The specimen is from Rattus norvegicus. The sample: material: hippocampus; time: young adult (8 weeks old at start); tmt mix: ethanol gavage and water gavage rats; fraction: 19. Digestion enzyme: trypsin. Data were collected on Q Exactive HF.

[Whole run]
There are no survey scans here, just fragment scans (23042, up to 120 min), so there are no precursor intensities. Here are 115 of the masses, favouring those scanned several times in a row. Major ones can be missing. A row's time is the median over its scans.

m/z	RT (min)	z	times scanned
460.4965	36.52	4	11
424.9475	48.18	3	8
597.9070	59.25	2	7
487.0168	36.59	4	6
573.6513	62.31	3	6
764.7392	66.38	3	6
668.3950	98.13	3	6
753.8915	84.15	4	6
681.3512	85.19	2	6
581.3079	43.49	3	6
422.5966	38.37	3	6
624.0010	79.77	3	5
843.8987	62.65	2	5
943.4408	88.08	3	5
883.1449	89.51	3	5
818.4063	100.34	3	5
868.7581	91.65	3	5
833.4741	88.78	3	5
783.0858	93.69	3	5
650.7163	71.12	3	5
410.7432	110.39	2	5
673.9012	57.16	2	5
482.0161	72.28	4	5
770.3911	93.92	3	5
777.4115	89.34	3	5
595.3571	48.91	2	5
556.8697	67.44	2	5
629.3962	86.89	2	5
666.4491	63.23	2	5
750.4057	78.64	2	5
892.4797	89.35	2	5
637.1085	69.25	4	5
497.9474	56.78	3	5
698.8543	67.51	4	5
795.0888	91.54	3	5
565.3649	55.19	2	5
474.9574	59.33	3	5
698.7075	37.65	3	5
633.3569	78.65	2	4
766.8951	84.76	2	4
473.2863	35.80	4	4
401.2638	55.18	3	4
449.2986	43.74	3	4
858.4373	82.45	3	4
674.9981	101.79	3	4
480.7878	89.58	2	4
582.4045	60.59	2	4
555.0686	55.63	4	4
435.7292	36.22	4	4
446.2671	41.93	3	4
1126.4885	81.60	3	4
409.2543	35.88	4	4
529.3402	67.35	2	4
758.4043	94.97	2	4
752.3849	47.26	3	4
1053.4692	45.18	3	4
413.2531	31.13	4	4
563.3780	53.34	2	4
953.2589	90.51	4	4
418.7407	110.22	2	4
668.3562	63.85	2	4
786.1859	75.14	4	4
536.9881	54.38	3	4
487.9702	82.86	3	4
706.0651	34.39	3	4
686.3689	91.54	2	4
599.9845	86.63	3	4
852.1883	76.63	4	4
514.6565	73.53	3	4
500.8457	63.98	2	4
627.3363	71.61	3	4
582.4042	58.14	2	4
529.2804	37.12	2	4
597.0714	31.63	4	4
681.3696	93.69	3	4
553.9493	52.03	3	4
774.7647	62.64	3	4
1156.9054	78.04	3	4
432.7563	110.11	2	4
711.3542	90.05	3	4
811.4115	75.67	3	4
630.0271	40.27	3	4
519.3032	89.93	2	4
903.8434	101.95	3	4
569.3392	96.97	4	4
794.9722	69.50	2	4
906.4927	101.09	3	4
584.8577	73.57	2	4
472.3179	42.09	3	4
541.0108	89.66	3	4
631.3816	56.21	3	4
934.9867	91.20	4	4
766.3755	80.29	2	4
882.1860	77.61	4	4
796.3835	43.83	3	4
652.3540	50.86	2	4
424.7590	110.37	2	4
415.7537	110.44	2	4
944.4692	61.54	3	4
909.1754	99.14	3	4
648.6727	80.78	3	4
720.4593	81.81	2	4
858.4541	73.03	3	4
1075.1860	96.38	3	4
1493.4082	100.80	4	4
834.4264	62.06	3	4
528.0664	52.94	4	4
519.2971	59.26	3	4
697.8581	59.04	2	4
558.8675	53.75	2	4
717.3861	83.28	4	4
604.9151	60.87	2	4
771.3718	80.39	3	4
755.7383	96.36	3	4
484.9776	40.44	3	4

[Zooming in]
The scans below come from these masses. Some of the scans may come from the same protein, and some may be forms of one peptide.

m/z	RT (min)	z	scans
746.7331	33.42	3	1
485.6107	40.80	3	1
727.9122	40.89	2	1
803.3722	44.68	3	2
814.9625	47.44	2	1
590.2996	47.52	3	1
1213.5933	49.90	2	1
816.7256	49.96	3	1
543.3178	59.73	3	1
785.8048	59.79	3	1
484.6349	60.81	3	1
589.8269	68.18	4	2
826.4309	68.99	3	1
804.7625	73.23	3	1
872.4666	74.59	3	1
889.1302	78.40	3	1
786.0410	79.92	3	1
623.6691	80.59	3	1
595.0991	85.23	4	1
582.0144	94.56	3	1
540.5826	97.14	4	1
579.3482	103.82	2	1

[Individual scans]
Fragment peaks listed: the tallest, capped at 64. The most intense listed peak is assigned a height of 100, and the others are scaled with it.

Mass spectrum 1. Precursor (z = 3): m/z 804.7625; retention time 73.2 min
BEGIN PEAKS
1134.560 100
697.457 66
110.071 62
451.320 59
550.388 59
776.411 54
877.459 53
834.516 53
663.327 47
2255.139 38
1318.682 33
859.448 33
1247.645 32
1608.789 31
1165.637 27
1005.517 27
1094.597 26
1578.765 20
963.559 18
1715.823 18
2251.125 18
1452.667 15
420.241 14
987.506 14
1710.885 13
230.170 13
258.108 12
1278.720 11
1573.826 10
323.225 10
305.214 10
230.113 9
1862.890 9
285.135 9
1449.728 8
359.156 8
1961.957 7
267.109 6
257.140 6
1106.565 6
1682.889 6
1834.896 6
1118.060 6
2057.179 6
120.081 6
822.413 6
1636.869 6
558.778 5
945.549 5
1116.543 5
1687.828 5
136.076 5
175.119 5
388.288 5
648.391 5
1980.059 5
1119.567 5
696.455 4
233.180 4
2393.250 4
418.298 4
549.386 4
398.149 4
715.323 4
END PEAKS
Peak labels:
  1134.560 b7+
  697.457 y3+
  110.071 immonium H
  451.320 y1+
  550.388 y2+
  776.411 b4+
  877.459 b5+
  834.516 y4+
  663.327 b3+
  1318.682 b9+
  859.448 b5-H2O+
  1247.645 b8+
  1165.637 y7+
  1005.517 b6+
  1094.597 y6+
  1578.765 b11+
  963.559 y5+
  1715.823 b12+
  420.241 b1+
  987.506 b6-H2O+
  258.108 QE internal
  1278.720 y8+
  305.214 intact tag
  230.113 TQ internal
  1862.890 b13+
  285.135 HF internal
  1449.728 b10+
  359.156 TQE internal
  1961.957 b14+
  267.109 EH internal
  257.140 HF-CO internal
  1106.565 a7+
  1834.896 a13+
  120.081 immonium F
  1636.869 y11+
  945.549 y5-H2O+
  1116.543 b7-H2O+
  1687.828 a12+
  398.149 MEH internal
Peptide: (+304.21)-DQDLTQEIAMEHFVK(+304.21), confident

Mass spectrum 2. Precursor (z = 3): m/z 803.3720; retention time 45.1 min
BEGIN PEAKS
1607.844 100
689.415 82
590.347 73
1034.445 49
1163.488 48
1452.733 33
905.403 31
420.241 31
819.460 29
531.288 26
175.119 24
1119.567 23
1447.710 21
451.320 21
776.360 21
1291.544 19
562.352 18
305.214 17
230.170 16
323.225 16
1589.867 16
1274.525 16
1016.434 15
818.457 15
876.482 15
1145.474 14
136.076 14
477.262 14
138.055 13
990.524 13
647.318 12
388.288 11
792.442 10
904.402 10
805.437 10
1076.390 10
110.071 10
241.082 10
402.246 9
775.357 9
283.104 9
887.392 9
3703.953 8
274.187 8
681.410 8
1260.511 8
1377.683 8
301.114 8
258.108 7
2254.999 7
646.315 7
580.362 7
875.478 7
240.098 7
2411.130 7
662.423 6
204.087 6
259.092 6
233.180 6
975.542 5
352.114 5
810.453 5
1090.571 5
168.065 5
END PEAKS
Peak labels:
  689.415 b4+
  590.347 b3+
  420.241 b1+
  531.288 y4+
  175.119 y1+
  562.352 a3+
  305.214 intact tag
  818.457 b5+
  477.262 b2+
  904.402 y7+
  402.246 y3+
  775.357 y6+
  283.104 EGN-H2O internal
  274.187 y2+
  301.114 EGN internal
  646.315 y5+
  875.478 b6+
Peptide: (+304.21)-N(+0.98)GLVEGNEQEEEEDEQVR, confident

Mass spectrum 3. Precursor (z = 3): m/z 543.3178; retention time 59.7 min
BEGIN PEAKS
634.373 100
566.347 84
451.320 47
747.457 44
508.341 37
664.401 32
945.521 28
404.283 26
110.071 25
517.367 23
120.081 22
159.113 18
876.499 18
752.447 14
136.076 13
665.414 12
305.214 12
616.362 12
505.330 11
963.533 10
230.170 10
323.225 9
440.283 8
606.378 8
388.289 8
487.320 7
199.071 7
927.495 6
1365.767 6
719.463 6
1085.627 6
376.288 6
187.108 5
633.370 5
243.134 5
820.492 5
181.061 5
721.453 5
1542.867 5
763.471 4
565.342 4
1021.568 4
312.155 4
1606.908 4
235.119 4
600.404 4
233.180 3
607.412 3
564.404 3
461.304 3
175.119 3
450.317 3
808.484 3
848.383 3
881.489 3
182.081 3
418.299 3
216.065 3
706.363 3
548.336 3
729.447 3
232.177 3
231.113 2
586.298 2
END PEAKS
Peak labels:
  634.373 b3+
  566.347 y2+
  451.320 y1+
  747.457 b4+
  945.521 b6-H2O+
  404.283 b1+
  159.113 SV-CO internal
  876.499 b5+
  752.447 y4+
  665.414 y3+
  305.214 intact tag
  616.362 b3-H2O+
  505.330 b2+
  963.533 b6+
  606.378 a3+
  487.320 b2-H2O+
  719.463 a4+
  376.288 a1+
  187.108 SV internal
  243.134 EL internal
  881.489 y5+
  548.336 y2-H2O+
  729.447 b4-H2O+
Peptide: (+304.21)-VTELESVDK(+304.21), confident

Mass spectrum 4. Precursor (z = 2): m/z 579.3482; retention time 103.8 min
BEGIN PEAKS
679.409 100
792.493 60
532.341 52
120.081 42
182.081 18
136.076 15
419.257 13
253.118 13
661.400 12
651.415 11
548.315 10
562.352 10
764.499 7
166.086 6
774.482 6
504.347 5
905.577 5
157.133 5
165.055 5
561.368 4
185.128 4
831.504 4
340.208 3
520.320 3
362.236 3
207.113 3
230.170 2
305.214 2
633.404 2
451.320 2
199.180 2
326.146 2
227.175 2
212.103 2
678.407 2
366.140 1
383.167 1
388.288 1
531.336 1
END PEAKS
Peak labels:
  679.409 b3+
  792.493 b4+
  532.341 b2+
  120.081 immonium F
  182.081 y1+
  136.076 immonium Y
  419.257 b1+
  253.118 y2+
  661.400 b3-H2O+
  651.415 a3+
  764.499 a4+
  774.482 b4-H2O+
  504.347 a2+
  905.577 b5+
  157.133 LA-CO internal
  185.128 LA internal
  305.214 intact tag
  199.180 IL-CO internal
  227.175 IL internal
Peptide: (+304.21)-NLFILAY, probable

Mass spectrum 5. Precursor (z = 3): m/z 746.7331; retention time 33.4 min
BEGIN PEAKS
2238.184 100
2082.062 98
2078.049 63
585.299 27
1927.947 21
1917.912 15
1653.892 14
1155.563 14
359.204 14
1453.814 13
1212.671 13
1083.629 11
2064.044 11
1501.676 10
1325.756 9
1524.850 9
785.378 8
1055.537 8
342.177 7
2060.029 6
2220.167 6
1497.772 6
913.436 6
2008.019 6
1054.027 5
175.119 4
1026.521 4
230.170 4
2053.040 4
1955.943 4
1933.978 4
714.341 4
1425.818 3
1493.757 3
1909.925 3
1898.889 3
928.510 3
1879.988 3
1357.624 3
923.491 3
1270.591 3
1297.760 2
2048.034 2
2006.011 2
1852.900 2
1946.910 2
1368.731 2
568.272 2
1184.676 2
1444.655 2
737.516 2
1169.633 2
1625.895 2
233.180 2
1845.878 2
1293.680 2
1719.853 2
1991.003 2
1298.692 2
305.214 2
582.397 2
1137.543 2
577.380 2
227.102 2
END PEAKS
Peak labels:
  2238.184 precursor+
  585.299 y5+
  1653.892 b10+
  1155.563 y10+
  359.204 y3+
  1453.814 b8+
  1212.671 b6+
  1083.629 b5+
  1501.676 y14+
  1325.756 b7+
  1524.850 b9+
  785.378 y7+
  342.177 y3-NH3+
  913.436 y8+
  175.119 y1+
  1026.521 y9+
  714.341 y6+
  1425.818 a8+
  1879.988 b12+
  1357.624 y12+
  1270.591 y11+
  1297.760 a7+
  568.272 y5-NH3+
  1184.676 a6+
  1444.655 y13+
  737.516 b1+
  1625.895 a10+
  305.214 intact tag
  1137.543 y10-H2O+
Peptide: (+304.21)-K(+304.21)GSSDELQAEPEPSR, confident

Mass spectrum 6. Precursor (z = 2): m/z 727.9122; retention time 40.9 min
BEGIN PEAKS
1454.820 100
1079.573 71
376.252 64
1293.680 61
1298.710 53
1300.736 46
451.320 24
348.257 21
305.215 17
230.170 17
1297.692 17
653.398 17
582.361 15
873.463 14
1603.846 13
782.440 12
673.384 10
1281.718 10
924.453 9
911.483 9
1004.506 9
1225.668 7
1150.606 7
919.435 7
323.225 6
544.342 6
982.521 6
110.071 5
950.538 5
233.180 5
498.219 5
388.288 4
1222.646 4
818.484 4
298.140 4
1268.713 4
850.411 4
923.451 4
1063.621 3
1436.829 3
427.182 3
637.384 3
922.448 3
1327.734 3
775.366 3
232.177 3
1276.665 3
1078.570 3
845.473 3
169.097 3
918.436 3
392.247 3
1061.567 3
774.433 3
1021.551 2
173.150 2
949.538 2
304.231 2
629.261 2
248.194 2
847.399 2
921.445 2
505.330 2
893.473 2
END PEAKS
Peak labels:
  1454.820 precursor+
  1079.573 y7+
  376.252 b1+
  451.320 y1+
  348.257 a1+
  305.215 intact tag
  653.398 y3+
  582.361 y2+
  873.463 b6+
  782.440 y4+
  673.384 b4+
  911.483 y5+
  1004.506 b7+
  544.342 b3+
  982.521 y6+
  498.219 PAEEA internal
  298.140 PAE internal
  427.182 PAEE internal
  845.473 a6+
  1061.567 y7-H2O+
  629.261 PAEEAM internal
  893.473 y5-H2O+
Peptide: (+304.21)-APAEEAMK(+304.21), confident

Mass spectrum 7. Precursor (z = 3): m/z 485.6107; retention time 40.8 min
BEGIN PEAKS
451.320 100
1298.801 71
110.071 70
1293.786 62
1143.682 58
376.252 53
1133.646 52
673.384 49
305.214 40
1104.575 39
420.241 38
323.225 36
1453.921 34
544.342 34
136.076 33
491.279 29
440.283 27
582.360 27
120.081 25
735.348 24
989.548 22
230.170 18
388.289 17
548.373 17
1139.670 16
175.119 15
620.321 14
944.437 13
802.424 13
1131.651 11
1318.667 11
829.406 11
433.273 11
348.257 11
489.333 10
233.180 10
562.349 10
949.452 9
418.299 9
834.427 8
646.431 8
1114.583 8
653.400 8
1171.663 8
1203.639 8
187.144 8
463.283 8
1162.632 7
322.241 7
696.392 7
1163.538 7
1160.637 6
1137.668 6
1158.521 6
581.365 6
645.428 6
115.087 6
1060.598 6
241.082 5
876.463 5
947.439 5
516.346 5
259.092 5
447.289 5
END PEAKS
Same neutral mass as scan 6, at another charge and at about the same time. Recurring here: that scan's b1+, b3+, b4+, y1+, y2+ and y3+.
Peak labels:
  451.320 y1+
  376.252 b1+
  673.384 b4+
  305.214 intact tag
  544.342 b3+
  582.360 y2+
  802.424 b5+
  348.257 a1+
  653.400 y3+
  516.346 a3+
Peptide: (+304.21)-APAEEAMK(+304.21), confident

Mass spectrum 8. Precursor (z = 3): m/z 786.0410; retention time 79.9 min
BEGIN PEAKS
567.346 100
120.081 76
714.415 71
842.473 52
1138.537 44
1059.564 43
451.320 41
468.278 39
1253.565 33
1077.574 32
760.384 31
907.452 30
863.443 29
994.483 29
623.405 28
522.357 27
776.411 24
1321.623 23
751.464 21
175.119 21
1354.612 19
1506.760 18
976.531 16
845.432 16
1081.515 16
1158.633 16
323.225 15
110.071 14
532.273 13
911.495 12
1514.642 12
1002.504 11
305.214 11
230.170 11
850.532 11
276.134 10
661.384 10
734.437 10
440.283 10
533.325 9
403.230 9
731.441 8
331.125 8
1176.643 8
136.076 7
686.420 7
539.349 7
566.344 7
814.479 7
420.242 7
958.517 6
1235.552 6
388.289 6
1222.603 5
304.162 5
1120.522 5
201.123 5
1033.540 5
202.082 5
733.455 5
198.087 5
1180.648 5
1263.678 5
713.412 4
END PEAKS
Peak labels:
  567.346 b2+
  120.081 immonium F
  714.415 b3+
  842.473 b4+
  1138.537 y10+
  468.278 b1+
  1253.565 y11+
  760.384 y6+
  907.452 y7+
  994.483 y8+
  175.119 y1+
  1354.612 y12+
  1081.515 y9+
  532.273 y4+
  1514.642 y13+
  1002.504 b5+
  305.214 intact tag
  276.134 FQ internal
  440.283 a1+
  403.230 y3+
  136.076 immonium Y
  686.420 a3+
  539.349 a2+
  814.479 a4+
  1235.552 y11-H2O+
  304.162 y2+
  1120.522 y10-H2O+
Peptide: (+304.21)-YVFQC(+57.02)TDGSSFVEEVER, confident
Likely interfering peptide: (+304.21)-DIQDSLTVSNEVQTAK(+304.21) (3+, m/z 786.10): y1+ 451.320, y2+ 522.357, b2+ 533.325, y3+ 623.405, b3+ 661.384, y4+ 751.464, b4+ 776.411, y5+ 850.532, b5+ 863.443, b6+ 976.531, b7+ 1077.574, b8+ 1176.643, y8+ 1180.648, b9+ 1263.678, b11+ 1506.760

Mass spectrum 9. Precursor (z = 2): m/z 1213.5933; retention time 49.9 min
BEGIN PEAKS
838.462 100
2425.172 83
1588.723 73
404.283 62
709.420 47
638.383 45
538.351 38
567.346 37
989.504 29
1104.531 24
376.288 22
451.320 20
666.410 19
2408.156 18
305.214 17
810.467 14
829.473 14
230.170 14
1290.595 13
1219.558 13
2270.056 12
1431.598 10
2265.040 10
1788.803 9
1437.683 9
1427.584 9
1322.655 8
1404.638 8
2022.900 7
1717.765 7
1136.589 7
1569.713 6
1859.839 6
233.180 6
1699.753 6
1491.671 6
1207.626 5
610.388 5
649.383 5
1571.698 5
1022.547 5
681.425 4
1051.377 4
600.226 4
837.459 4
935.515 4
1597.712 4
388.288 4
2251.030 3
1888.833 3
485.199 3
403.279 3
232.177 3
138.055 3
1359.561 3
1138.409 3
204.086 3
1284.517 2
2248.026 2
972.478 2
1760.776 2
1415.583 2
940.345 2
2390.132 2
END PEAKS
Peak labels:
  838.462 b5+
  1588.723 y11+
  404.283 b1+
  709.420 b4+
  638.383 b3+
  538.351 y2+
  567.346 b2+
  989.504 y5+
  1104.531 y6+
  376.288 a1+
  451.320 y1+
  666.410 y3+
  305.214 intact tag
  810.467 a5+
  829.473 y4+
  1290.595 y8+
  1219.558 y7+
  1788.803 y13+
  1437.683 b11+
  1322.655 b10+
  1404.638 y9+
  2022.900 y15+
  1717.765 y12+
  1136.589 b8+
  1569.713 a12+
  1859.839 y14+
  1699.753 y12-H2O+
  1491.671 y10+
  1207.626 b9+
  610.388 a3+
  649.383 y3-NH3+
  1571.698 y11-NH3+
  1022.547 b7+
  681.425 a4+
  600.226 PSNADD internal
  935.515 b6+
  1597.712 b12+
  1888.833 b14+
  485.199 PSNAD internal
  972.478 y5-NH3+
  1760.776 b13+
Peptide: (+304.21)-VYAAEPSNADDC(+57.02)YQSK(+304.21), confident

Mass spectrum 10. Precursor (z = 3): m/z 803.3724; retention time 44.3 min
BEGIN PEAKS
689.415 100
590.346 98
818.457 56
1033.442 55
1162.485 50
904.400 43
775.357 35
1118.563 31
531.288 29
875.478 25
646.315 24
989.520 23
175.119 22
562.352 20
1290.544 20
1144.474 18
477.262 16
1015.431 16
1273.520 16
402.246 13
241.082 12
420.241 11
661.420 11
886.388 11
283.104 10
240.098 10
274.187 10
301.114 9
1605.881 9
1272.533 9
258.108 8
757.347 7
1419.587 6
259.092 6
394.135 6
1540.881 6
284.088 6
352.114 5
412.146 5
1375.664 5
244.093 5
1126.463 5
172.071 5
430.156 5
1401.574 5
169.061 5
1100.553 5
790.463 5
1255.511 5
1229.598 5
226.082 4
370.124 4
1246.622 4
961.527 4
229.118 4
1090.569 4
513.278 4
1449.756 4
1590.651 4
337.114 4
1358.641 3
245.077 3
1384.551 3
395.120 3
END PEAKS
The same precursor as scan 2. Shared peaks include that scan's b6+, y1+, y2+, y3+, y4+, y5+, y6+ and y7+.
Peak labels:
  689.415 b4+
  590.346 b3+
  818.457 b5+
  1033.442 y8+
  1162.485 y9+
  904.400 y7+
  775.357 y6+
  1118.563 b8+
  531.288 y4+
  875.478 b6+
  646.315 y5+
  989.520 b7+
  175.119 y1+
  562.352 a3+
  1290.544 y10+
  1144.474 y9-H2O+
  477.262 b2+
  1015.431 y8-H2O+
  1273.520 y10-NH3+
  402.246 y3+
  241.082 EE-H2O internal
  420.241 b1+
  661.420 a4+
  886.388 y7-H2O+
  283.104 EGN-H2O internal
  240.098 EQ-H2O internal
  274.187 y2+
  301.114 EGN internal
  1272.533 y10-H2O+
  258.108 EQ internal
  757.347 y6-H2O+
  1419.587 y11+
  259.092 EE internal
  1375.664 b10+
  244.093 NE internal
  172.071 GN internal
  430.156 EGNE internal
  1401.574 y11-H2O+
  1100.553 b8-H2O+
  790.463 a5+
  1229.598 b9-NH3+
  226.082 NE-H2O internal
  1246.622 b9+
  961.527 a7+
  229.118 VE internal
  1090.569 a8+
  513.278 y4-H2O+
  1590.651 y13+
  1358.641 b10-NH3+
  245.077 ED internal
Peptide: (+304.21)-N(+0.98)GLVEGNEQEEEEDEQVR, confident

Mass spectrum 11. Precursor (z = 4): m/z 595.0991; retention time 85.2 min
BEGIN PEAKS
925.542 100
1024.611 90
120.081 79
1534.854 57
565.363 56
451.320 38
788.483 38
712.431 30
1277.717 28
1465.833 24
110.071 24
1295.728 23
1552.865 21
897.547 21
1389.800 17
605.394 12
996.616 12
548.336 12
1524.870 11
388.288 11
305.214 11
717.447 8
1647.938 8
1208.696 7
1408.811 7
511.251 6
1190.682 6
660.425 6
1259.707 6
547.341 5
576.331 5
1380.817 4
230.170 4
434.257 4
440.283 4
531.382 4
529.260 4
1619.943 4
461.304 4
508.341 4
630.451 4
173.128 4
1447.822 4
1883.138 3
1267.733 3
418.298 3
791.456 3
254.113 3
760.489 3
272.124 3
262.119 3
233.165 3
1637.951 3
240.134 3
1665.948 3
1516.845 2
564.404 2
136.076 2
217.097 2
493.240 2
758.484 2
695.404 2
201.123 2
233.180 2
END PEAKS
Peak labels:
  925.542 b6+
  1024.611 b7+
  120.081 immonium F
  1534.854 b13-H2O+
  565.363 y2+
  451.320 y1+
  788.483 b5+
  712.431 y3+
  1277.717 b10-H2O+
  1465.833 b12+
  110.071 immonium H
  1295.728 b10+
  1552.865 b13+
  897.547 a6+
  996.616 a7+
  548.336 y2-NH3+
  1524.870 a13+
  305.214 intact tag
  717.447 b4+
  1647.938 b14-H2O+
  1208.696 b9+
  1408.811 b11+
  1190.682 b9-H2O+
  660.425 b3+
  547.341 b2+
  1380.817 a11+
  434.257 b1+
  529.260 PSSLGS internal
  173.128 SL-CO internal
  1447.822 b12-H2O+
  1267.733 a10+
  254.113 PSS-H2O internal
  760.489 a5+
  272.124 PSS internal
  262.119 FN internal
  1637.951 a14+
  1665.948 b14+
  695.404 y3-NH3+
  201.123 SL internal
Peptide: (+304.21)-ELLGAHVPSSLGSLFNK(+304.21), confident

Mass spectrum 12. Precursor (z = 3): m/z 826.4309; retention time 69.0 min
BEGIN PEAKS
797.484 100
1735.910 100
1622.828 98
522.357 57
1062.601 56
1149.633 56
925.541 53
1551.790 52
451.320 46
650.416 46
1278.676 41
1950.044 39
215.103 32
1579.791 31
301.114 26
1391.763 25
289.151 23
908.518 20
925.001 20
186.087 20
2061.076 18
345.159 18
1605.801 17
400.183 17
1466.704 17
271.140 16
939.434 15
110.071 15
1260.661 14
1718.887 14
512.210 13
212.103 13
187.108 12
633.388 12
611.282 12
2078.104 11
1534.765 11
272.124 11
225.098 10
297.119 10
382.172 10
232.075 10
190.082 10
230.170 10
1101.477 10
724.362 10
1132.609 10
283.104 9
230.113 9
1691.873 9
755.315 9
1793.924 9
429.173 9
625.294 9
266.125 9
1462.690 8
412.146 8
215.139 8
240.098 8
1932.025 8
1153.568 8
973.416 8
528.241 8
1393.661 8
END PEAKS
Peak labels:
  797.484 y4+
  1735.910 y12+
  1622.828 y11+
  522.357 y2+
  1062.601 y6+
  1149.633 y7+
  925.541 y5+
  1551.790 y10+
  451.320 y1+
  650.416 y3+
  1278.676 y8+
  1950.044 y14+
  215.103 b2+
  301.114 DGQ internal
  1391.763 y9+
  908.518 y5-NH3+
  925.001 y13++
  186.087 GQ internal
  2061.076 y15-NH3+
  345.159 IAC(+57.02) internal
  1605.801 y11-NH3+
  400.183 b4+
  110.071 immonium H
  1260.661 y8-H2O+
  1718.887 y12-NH3+
  212.103 QT-H2O internal
  187.108 a2+
  633.388 y3-NH3+
  611.282 b6-H2O+
  2078.104 y15+
  1534.765 y10-NH3+
  272.124 b3+
  225.098 SH internal
  382.172 b4-H2O+
  232.075 AC(+57.02) internal
  724.362 b7-H2O+
  1132.609 y7-NH3+
  230.113 QT internal
  429.173 DGQQ internal
  266.125 HQ internal
  215.139 TI internal
  1932.025 y14-H2O+
  528.241 b5+
Peptide: VDGQQTIIAC(+57.02)IESHQFQAK(+304.21), confident

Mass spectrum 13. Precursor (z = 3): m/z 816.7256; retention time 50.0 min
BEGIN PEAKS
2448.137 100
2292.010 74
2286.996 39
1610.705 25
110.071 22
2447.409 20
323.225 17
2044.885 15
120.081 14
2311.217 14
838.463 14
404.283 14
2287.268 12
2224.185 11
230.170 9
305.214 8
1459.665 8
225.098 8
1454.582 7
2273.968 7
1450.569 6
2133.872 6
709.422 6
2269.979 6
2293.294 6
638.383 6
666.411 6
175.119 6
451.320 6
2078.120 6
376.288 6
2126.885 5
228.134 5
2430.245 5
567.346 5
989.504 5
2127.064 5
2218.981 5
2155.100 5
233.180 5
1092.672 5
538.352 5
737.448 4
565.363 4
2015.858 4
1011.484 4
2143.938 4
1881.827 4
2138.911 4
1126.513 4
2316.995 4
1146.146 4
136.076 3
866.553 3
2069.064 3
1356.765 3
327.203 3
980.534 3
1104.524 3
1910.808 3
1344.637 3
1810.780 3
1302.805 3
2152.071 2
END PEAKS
Compared with scan 9, this peptide measures about 21.98 Da heavier. Shared peaks include scan 9's b3+, b4+, b5+, y1+, y2+, y3+, y5+ and y6+. Moved by the same mass: scan 9's b10+ to 1344.637, b11+ to 1459.665, b14+ to 1910.808, y11+ to 1610.705, y13+ to 1810.780.
Peak labels:
  1610.705 y11+
  2044.885 y15+
  838.463 b5+
  404.283 b1+
  305.214 intact tag
  1459.665 b11+
  709.422 b4+
  638.383 b3+
  666.411 y3+
  451.320 y1+
  376.288 a1+
  567.346 b2+
  989.504 y5+
  538.352 y2+
  1881.827 y14+
  136.076 immonium Y
  1104.524 y6+
  1910.808 b14+
  1344.637 b10+
  1810.780 y13+
Peptide: (+304.21)-VYAAEPSNADDC(+57.02)YQSK(+304.21) with a sodium ion in place of a proton (+21.982 Da); the site is not settled, probable

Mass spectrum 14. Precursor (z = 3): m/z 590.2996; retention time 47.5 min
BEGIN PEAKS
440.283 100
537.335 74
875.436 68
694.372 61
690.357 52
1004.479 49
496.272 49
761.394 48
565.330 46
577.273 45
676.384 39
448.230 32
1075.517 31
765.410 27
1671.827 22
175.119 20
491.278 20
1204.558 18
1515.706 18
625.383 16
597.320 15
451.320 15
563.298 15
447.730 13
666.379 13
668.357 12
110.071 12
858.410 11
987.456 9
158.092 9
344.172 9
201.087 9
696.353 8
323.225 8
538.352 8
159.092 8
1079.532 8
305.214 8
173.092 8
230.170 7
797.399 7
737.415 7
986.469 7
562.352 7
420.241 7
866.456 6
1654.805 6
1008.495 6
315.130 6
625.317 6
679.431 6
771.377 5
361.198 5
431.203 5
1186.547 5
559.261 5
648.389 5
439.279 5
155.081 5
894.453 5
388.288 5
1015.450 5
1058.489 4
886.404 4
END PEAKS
Peak labels:
  537.335 a2+
  875.436 y7+
  694.372 b3+
  690.357 y5+
  1004.479 y8+
  761.394 y6+
  565.330 b2+
  577.273 y4+
  448.230 y3+
  1075.517 y9+
  765.410 b4+
  175.119 y1+
  1204.558 y10+
  666.379 a3+
  858.410 y7-NH3+
  987.456 y8-NH3+
  158.092 y1-NH3+
  344.172 y2-NH3+
  201.087 EA internal
  159.092 immonium W
  1079.532 b7+
  305.214 intact tag
  173.092 EA-CO internal
  737.415 a4+
  986.469 y8-H2O+
  866.456 a5+
  1008.495 b6+
  315.130 AEN internal
  361.198 y2+
  431.203 y3-NH3+
  1186.547 y10-H2O+
  559.261 y4-H2O+
  894.453 b5+
  1058.489 y9-NH3+
Peptide: (+304.21)-PYEAENAIESWR, confident

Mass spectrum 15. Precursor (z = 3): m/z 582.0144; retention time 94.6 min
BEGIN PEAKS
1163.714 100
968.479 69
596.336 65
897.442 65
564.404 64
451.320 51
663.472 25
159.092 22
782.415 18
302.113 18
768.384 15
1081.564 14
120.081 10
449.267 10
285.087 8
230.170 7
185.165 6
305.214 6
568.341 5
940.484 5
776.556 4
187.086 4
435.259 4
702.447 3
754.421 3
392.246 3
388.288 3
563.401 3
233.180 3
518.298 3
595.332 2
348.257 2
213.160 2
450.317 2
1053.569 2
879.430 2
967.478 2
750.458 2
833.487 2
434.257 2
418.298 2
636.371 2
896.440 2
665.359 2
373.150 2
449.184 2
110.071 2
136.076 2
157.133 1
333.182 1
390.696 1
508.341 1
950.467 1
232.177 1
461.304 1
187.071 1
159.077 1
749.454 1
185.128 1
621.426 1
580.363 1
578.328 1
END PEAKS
Peak labels:
  968.479 b6+
  596.336 b3+
  897.442 b5+
  564.404 y2+
  451.320 y1+
  663.472 y3+
  159.092 immonium W
  782.415 b4+
  302.113 WD internal
  1081.564 b7+
  120.081 immonium F
  449.267 b2+
  185.165 LV-CO internal
  305.214 intact tag
  568.341 a3+
  940.484 a6+
  776.556 y4+
  754.421 a4+
  392.246 b1+
  213.160 LV internal
  1053.569 a7+
  879.430 b5-H2O+
  373.150 WDA internal
  449.184 FWD internal
  157.133 AL-CO internal
  950.467 b6-H2O+
  187.071 DA internal
  159.077 DA-CO internal
  185.128 AL internal
  578.328 b3-H2O+
Peptide: (+304.21)-SGFWDALVLK(+304.21), confident

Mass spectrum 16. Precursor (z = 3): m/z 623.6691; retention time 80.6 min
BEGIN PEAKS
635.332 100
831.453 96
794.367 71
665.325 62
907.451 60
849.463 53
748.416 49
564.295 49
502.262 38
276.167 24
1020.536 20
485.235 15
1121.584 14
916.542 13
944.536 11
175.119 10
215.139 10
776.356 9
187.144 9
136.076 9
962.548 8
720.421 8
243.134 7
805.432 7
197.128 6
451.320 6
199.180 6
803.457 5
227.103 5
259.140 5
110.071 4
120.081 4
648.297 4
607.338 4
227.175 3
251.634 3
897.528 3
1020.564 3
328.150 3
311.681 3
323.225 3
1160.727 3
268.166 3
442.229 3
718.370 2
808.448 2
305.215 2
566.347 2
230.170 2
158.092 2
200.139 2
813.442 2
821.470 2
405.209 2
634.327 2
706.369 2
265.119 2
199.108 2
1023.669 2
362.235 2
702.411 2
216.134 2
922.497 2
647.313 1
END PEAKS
Peak labels:
  635.332 b4+
  831.453 b6-H2O+
  794.367 y6+
  665.325 y5+
  907.451 y7+
  849.463 b6+
  748.416 b5+
  564.295 b3+
  502.262 y4+
  276.167 y2+
  1020.536 y8+
  485.235 y4-NH3+
  1121.584 y9+
  944.536 b7-H2O+
  175.119 y1+
  215.139 LT internal
  776.356 y6-H2O+
  187.144 LT-CO internal
  136.076 immonium Y
  962.548 b7+
  720.421 a5+
  243.134 LE internal
  197.128 LT-H2O internal
  199.180 LL-CO internal
  227.103 PE internal
  259.140 y2-NH3+
  648.297 y5-NH3+
  607.338 a4+
  227.175 LL internal
  251.634 y4++
  328.150 PET internal
  305.215 intact tag
  158.092 y1-NH3+
  821.470 a6+
  405.209 y3+
  199.108 PE-CO internal
  362.235 b1+
  647.313 y5-H2O+
Peptide: (+304.21)-GSDALTLLEYPETR, confident

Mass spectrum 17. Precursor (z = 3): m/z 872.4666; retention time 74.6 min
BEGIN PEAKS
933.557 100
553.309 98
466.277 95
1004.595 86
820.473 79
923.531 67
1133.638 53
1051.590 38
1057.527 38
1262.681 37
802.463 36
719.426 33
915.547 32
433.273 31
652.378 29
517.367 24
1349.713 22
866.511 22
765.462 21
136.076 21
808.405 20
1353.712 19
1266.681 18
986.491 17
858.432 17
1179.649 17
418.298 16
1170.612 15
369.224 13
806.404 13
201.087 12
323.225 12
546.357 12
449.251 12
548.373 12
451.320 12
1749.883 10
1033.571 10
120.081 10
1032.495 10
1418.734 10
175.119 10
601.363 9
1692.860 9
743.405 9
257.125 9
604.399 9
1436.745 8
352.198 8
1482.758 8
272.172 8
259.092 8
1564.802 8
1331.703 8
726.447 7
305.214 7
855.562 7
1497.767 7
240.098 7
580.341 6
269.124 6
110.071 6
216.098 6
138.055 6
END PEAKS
Peak labels:
  933.557 b6+
  553.309 y5+
  466.277 y4+
  1004.595 b7+
  820.473 b5+
  923.531 y9+
  1133.638 b8+
  1051.590 y10+
  1262.681 b9+
  802.463 b5-H2O+
  719.426 b4+
  915.547 b6-H2O+
  652.378 y6+
  517.367 b2+
  1349.713 b10+
  866.511 y8+
  765.462 y7+
  1353.712 y13+
  1266.681 y12+
  1179.649 y11+
  418.298 b1+
  369.224 y3+
  806.404 y15++
  201.087 AE internal
  449.251 y4-NH3+
  1749.883 b14+
  1033.571 y10-H2O+
  1418.734 b11-H2O+
  175.119 y1+
  1692.860 b13+
  257.125 QQ internal
  604.399 b3+
  1436.745 b11+
  352.198 y3-NH3+
  1482.758 y14+
  272.172 y2+
  259.092 EE internal
  1564.802 b12+
  1331.703 b10-H2O+
  305.214 intact tag
  216.098 SQ internal
Peptide: (+304.21)-LVSDTLAEESSQQGTLVSPPPR, confident

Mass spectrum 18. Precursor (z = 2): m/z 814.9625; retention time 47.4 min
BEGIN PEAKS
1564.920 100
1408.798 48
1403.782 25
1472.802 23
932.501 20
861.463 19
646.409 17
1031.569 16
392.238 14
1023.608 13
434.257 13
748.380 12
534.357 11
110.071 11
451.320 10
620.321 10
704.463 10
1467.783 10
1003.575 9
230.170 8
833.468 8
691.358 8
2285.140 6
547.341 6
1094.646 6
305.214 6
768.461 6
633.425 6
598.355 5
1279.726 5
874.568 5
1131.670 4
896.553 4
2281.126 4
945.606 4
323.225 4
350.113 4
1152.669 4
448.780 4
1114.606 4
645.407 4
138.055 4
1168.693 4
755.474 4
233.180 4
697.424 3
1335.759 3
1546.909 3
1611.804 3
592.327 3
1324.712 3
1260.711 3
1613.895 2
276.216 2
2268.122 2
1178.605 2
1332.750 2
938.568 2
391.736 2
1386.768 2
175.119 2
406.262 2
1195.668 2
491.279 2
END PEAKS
Peak labels:
  932.501 b7+
  861.463 b6+
  1031.569 b8+
  434.257 b1+
  748.380 b5+
  534.357 y2-CH4SO+
  451.320 y1+
  620.321 b3+
  704.463 y4-CH4SO+
  1003.575 a8+
  833.468 a6+
  691.358 b4+
  305.214 intact tag
  768.461 y4+
  633.425 y3-CH4SO+
  598.355 y2+
  874.568 y6-CH4SO+
  1131.670 y9-CH4SO+
  945.606 y7-CH4SO+
  1114.606 b9-CH4SO+
  697.424 y3+
  592.327 a3+
  1178.605 b9+
  938.568 y6+
  406.262 a1+
  1195.668 y9+
  491.279 b2+
Peptide: (+304.21)-EGEAGIAVM(+15.99)K(+304.21), confident

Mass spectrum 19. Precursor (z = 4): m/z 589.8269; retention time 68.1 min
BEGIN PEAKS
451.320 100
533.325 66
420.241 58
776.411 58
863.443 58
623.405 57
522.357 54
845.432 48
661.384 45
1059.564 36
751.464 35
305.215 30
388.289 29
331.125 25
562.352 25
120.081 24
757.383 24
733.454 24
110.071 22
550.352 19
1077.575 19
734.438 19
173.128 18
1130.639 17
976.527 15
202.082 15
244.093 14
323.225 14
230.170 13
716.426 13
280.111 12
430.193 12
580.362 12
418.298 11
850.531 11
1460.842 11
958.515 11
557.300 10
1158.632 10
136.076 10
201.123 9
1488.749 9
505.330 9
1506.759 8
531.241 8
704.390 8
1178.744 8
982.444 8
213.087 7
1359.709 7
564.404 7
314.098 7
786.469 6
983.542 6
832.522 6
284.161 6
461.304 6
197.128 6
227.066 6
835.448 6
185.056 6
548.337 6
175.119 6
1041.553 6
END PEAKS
Peak labels:
  451.320 y1+
  533.325 b2+
  420.241 b1+
  776.411 b4+
  863.443 b5+
  623.405 y3+
  522.357 y2+
  845.432 b5-H2O+
  661.384 b3+
  1059.564 b7-H2O+
  751.464 y4+
  305.215 intact tag
  331.125 QDS internal
  733.454 y4-H2O+
  1077.575 b7+
  734.438 y4-NH3+
  173.128 SL-CO internal
  976.527 b6+
  202.082 SN internal
  244.093 QD internal
  430.193 VSNE internal
  850.531 y5+
  958.515 b6-H2O+
  1158.632 b8-H2O+
  201.123 SL internal
  1488.749 b11-H2O+
  505.330 a2+
  1506.759 b11+
  1359.709 b10-H2O+
  832.522 y5-H2O+
  835.448 a5+
Peptide: (+304.21)-DIQDSLTVSNEVQTAK(+304.21), confident

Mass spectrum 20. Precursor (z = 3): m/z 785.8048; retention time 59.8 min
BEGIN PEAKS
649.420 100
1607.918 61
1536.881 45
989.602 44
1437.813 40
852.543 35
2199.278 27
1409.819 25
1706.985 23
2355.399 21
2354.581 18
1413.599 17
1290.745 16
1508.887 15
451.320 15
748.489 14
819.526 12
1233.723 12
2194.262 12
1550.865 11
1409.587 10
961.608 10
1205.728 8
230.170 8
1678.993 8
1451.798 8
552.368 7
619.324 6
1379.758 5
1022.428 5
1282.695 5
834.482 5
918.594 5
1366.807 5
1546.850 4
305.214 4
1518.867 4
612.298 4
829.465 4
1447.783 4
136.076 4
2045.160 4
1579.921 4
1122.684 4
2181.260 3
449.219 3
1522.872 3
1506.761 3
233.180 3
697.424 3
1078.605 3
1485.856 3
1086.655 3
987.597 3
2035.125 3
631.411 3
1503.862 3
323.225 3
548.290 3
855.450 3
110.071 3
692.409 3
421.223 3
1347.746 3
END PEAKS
Peak labels:
  649.420 y3+
  1607.918 b9+
  1536.881 b8+
  989.602 b3+
  1437.813 b7+
  852.543 b2+
  1409.819 a7+
  1706.985 b10+
  2355.399 precursor+
  1290.745 b6+
  1508.887 a8+
  451.320 y1+
  748.489 y4+
  819.526 y5+
  1233.723 b5+
  961.608 a3+
  1205.728 a5+
  1678.993 a10+
  552.368 y2+
  619.324 PFGFVA internal
  918.594 y6+
  1366.807 y10+
  305.214 intact tag
  1518.867 b8-H2O+
  1579.921 a9+
  1122.684 y8+
  449.219 PFGF internal
  1485.856 y11-H2O+
  1086.655 b4+
  631.411 y3-H2O+
  1503.862 y11+
  548.290 PFGFV internal
  110.071 immonium H
Peptide: (+304.21)-K(+304.21)DHPFGFVAVPTK(+304.21), confident

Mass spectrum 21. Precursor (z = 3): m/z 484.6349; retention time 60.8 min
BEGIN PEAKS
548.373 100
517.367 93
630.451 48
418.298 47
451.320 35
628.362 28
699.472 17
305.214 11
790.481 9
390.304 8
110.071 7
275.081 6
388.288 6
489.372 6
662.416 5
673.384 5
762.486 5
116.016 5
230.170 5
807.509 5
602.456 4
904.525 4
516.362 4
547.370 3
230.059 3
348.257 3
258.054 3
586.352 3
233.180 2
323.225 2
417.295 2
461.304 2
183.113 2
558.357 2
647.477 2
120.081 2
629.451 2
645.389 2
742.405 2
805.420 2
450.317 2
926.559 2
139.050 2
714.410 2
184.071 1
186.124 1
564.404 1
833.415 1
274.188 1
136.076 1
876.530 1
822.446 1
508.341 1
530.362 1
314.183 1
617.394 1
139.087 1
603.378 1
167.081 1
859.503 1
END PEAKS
Peak labels:
  548.373 y2+
  517.367 b2+
  630.451 b3+
  418.298 b1+
  451.320 y1+
  305.214 intact tag
  790.481 b4+
  390.304 a1+
  275.081 C(+57.02)N internal
  489.372 a2+
  662.416 y3+
  762.486 a4+
  602.456 a3+
  904.525 b5+
  645.389 y3-NH3+
  805.420 y4-NH3+
  876.530 a5+
  822.446 y4+
  530.362 y2-H2O+
Peptide: (+304.21)-LVLC(+57.02)NPK(+304.21), confident

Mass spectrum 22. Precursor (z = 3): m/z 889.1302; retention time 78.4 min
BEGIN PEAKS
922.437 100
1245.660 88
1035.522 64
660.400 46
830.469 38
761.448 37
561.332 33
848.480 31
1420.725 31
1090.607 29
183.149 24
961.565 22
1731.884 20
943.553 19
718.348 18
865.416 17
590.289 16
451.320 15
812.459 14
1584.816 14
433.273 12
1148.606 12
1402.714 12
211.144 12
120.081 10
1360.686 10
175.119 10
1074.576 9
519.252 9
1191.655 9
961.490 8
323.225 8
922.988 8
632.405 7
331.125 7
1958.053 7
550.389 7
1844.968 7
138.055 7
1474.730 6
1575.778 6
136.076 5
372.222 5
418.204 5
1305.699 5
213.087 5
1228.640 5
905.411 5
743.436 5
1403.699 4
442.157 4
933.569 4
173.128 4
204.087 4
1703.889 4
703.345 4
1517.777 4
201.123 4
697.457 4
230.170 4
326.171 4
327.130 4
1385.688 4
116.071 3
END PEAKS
Peak labels:
  922.437 y8+
  1245.660 y11+
  1035.522 y9+
  660.400 b3+
  830.469 b5-H2O+
  761.448 b4+
  561.332 b2+
  848.480 b5+
  1420.725 b10+
  1090.607 b7+
  183.149 PI-CO internal
  961.565 b6+
  943.553 b6-H2O+
  718.348 y6+
  865.416 y7+
  590.289 y5+
  433.273 b1+
  1148.606 y10+
  1402.714 b10-H2O+
  211.144 PI internal
  120.081 immonium F
  1360.686 y12+
  175.119 y1+
  519.252 y4+
  1191.655 b8+
  632.405 a3+
  331.125 TND internal
  1474.730 y13+
  1575.778 y14+
  418.204 y3+
  1305.699 b9+
  213.087 DP internal
  1228.640 y11-NH3+
  905.411 y8-NH3+
  743.436 b4-H2O+
  1403.699 b10-NH3+
  933.569 a6+
  173.128 VT-CO internal
  1517.777 b11+
  201.123 VT internal
  326.171 DPI internal
  327.130 NDP internal
Peptide: (+304.21)-QQVTSLETNDPILGFQATNER, confident

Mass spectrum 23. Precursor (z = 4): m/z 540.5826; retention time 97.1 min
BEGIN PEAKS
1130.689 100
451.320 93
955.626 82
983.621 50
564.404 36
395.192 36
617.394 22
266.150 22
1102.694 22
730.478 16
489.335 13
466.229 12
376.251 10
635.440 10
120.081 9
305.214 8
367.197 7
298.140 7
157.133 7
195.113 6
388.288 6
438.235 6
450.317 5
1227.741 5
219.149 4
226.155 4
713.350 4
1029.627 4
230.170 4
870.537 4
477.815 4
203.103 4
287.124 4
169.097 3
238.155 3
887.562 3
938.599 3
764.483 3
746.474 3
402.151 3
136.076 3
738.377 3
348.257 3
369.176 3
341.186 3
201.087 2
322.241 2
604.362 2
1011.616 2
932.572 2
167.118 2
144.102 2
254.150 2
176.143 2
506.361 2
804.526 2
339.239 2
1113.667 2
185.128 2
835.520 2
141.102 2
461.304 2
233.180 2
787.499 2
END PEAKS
Peak labels:
  1130.689 b8+
  451.320 y1+
  955.626 a7+
  983.621 b7+
  564.404 y2+
  395.192 PPAE internal
  617.394 b3+
  266.150 PPA internal
  1102.694 a8+
  730.478 b4+
  489.335 b2+
  466.229 PPAEA internal
  376.251 b1+
  635.440 y3+
  120.081 immonium F
  305.214 intact tag
  298.140 PAE internal
  157.133 AL-CO internal
  195.113 PP internal
  1227.741 b9+
  1029.627 y7+
  870.537 b6+
  169.097 PA internal
  764.483 y4+
  746.474 y4-H2O+
  348.257 a1+
  369.176 PAEA internal
  201.087 AE internal
  1011.616 y7-H2O+
  932.572 y6+
  167.118 PP-CO internal
  254.150 LGT(-18.01) internal
  1113.667 b8-NH3+
  185.128 AL internal
  835.520 y5+
  141.102 PA-CO internal
  787.499 b5+
Peptide: (+304.21)-ALQLGT(-18.01)LFPPAEALK(+304.21), probable

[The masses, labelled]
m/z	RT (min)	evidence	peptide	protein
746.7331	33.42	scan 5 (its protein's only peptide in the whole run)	(+304.21)-K(+304.21)GSSDELQAEPEPSR	Dlg1 (rests on one peptide)
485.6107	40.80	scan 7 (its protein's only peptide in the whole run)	(+304.21)-APAEEAMK(+304.21)	Cdk17 (rests on one peptide)
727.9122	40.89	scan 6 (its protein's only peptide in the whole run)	(+304.21)-APAEEAMK(+304.21)	Cdk17 (rests on one peptide)
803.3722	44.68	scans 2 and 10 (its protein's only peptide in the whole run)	(+304.21)-N(+0.98)GLVEGNEQEEEEDEQVR	Naa30 (rests on one peptide)
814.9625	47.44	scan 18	(+304.21)-EGEAGIAVM(+15.99)K(+304.21)	Eci1
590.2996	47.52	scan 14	(+304.21)-PYEAENAIESWR	Capza2
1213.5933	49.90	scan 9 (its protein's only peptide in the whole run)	(+304.21)-VYAAEPSNADDC(+57.02)YQSK(+304.21)	Srr (rests on one peptide)
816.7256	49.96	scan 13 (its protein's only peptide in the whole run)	(+304.21)-VYAAEPSNADDC(+57.02)YQSK(+304.21) and a sodium ion in place of a proton (+21.982 Da), position not fixed by the fragments	Srr (rests on one peptide)
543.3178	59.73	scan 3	(+304.21)-VTELESVDK(+304.21)	Traf3
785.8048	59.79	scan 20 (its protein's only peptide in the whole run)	(+304.21)-K(+304.21)DHPFGFVAVPTK(+304.21)	Ube2i (rests on one peptide)
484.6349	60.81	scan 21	(+304.21)-LVLC(+57.02)NPK(+304.21)	Traf3
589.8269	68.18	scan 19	(+304.21)-DIQDSLTVSNEVQTAK(+304.21)	Capza2
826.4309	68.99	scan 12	VDGQQTIIAC(+57.02)IESHQFQAK(+304.21)	Capza2
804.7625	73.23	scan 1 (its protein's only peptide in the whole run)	(+304.21)-DQDLTQEIAMEHFVK(+304.21)	Akap8l (rests on one peptide)
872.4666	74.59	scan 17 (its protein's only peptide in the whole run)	(+304.21)-LVSDTLAEESSQQGTLVSPPPR	Zfr2 (rests on one peptide)
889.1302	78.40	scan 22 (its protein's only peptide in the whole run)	(+304.21)-QQVTSLETNDPILGFQATNER	Nudcd1 (rests on one peptide)
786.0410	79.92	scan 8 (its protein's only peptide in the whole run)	(+304.21)-YVFQC(+57.02)TDGSSFVEEVER	Slit3 (rests on one peptide)
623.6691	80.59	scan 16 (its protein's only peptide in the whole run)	(+304.21)-GSDALTLLEYPETR	Cdk5rap3 (rests on one peptide)
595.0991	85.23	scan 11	(+304.21)-ELLGAHVPSSLGSLFNK(+304.21)	Armcx3
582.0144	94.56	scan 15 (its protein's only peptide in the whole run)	(+304.21)-SGFWDALVLK(+304.21)	Tdrp (rests on one peptide)
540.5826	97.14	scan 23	(+304.21)-ALQLGT(-18.01)LFPPAEALK(+304.21)	Eci1
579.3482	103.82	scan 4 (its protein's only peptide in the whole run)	(+304.21)-NLFILAY	Acsl3 (rests on one peptide)

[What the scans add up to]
- Scans 3 and 21: 2 peptides of TNF receptor-associated factor (Traf3, A0A0G2K7X2). These scans cover residues 100-106 and 403-411 of its 610 residues.
- Scans 12, 14 and 19: 3 peptides of F-actin-capping protein subunit alpha-2 (Capza2, Q3T1K5). These scans cover residues 110-121, 148-166 and 211-226 of its 286 residues.
- Scans 18 and 23: 2 peptides of Enoyl-CoA delta isomerase 1, mitochondrial (Eci1, P23965). These scans cover residues 39-48 and 192-206 of its 289 residues.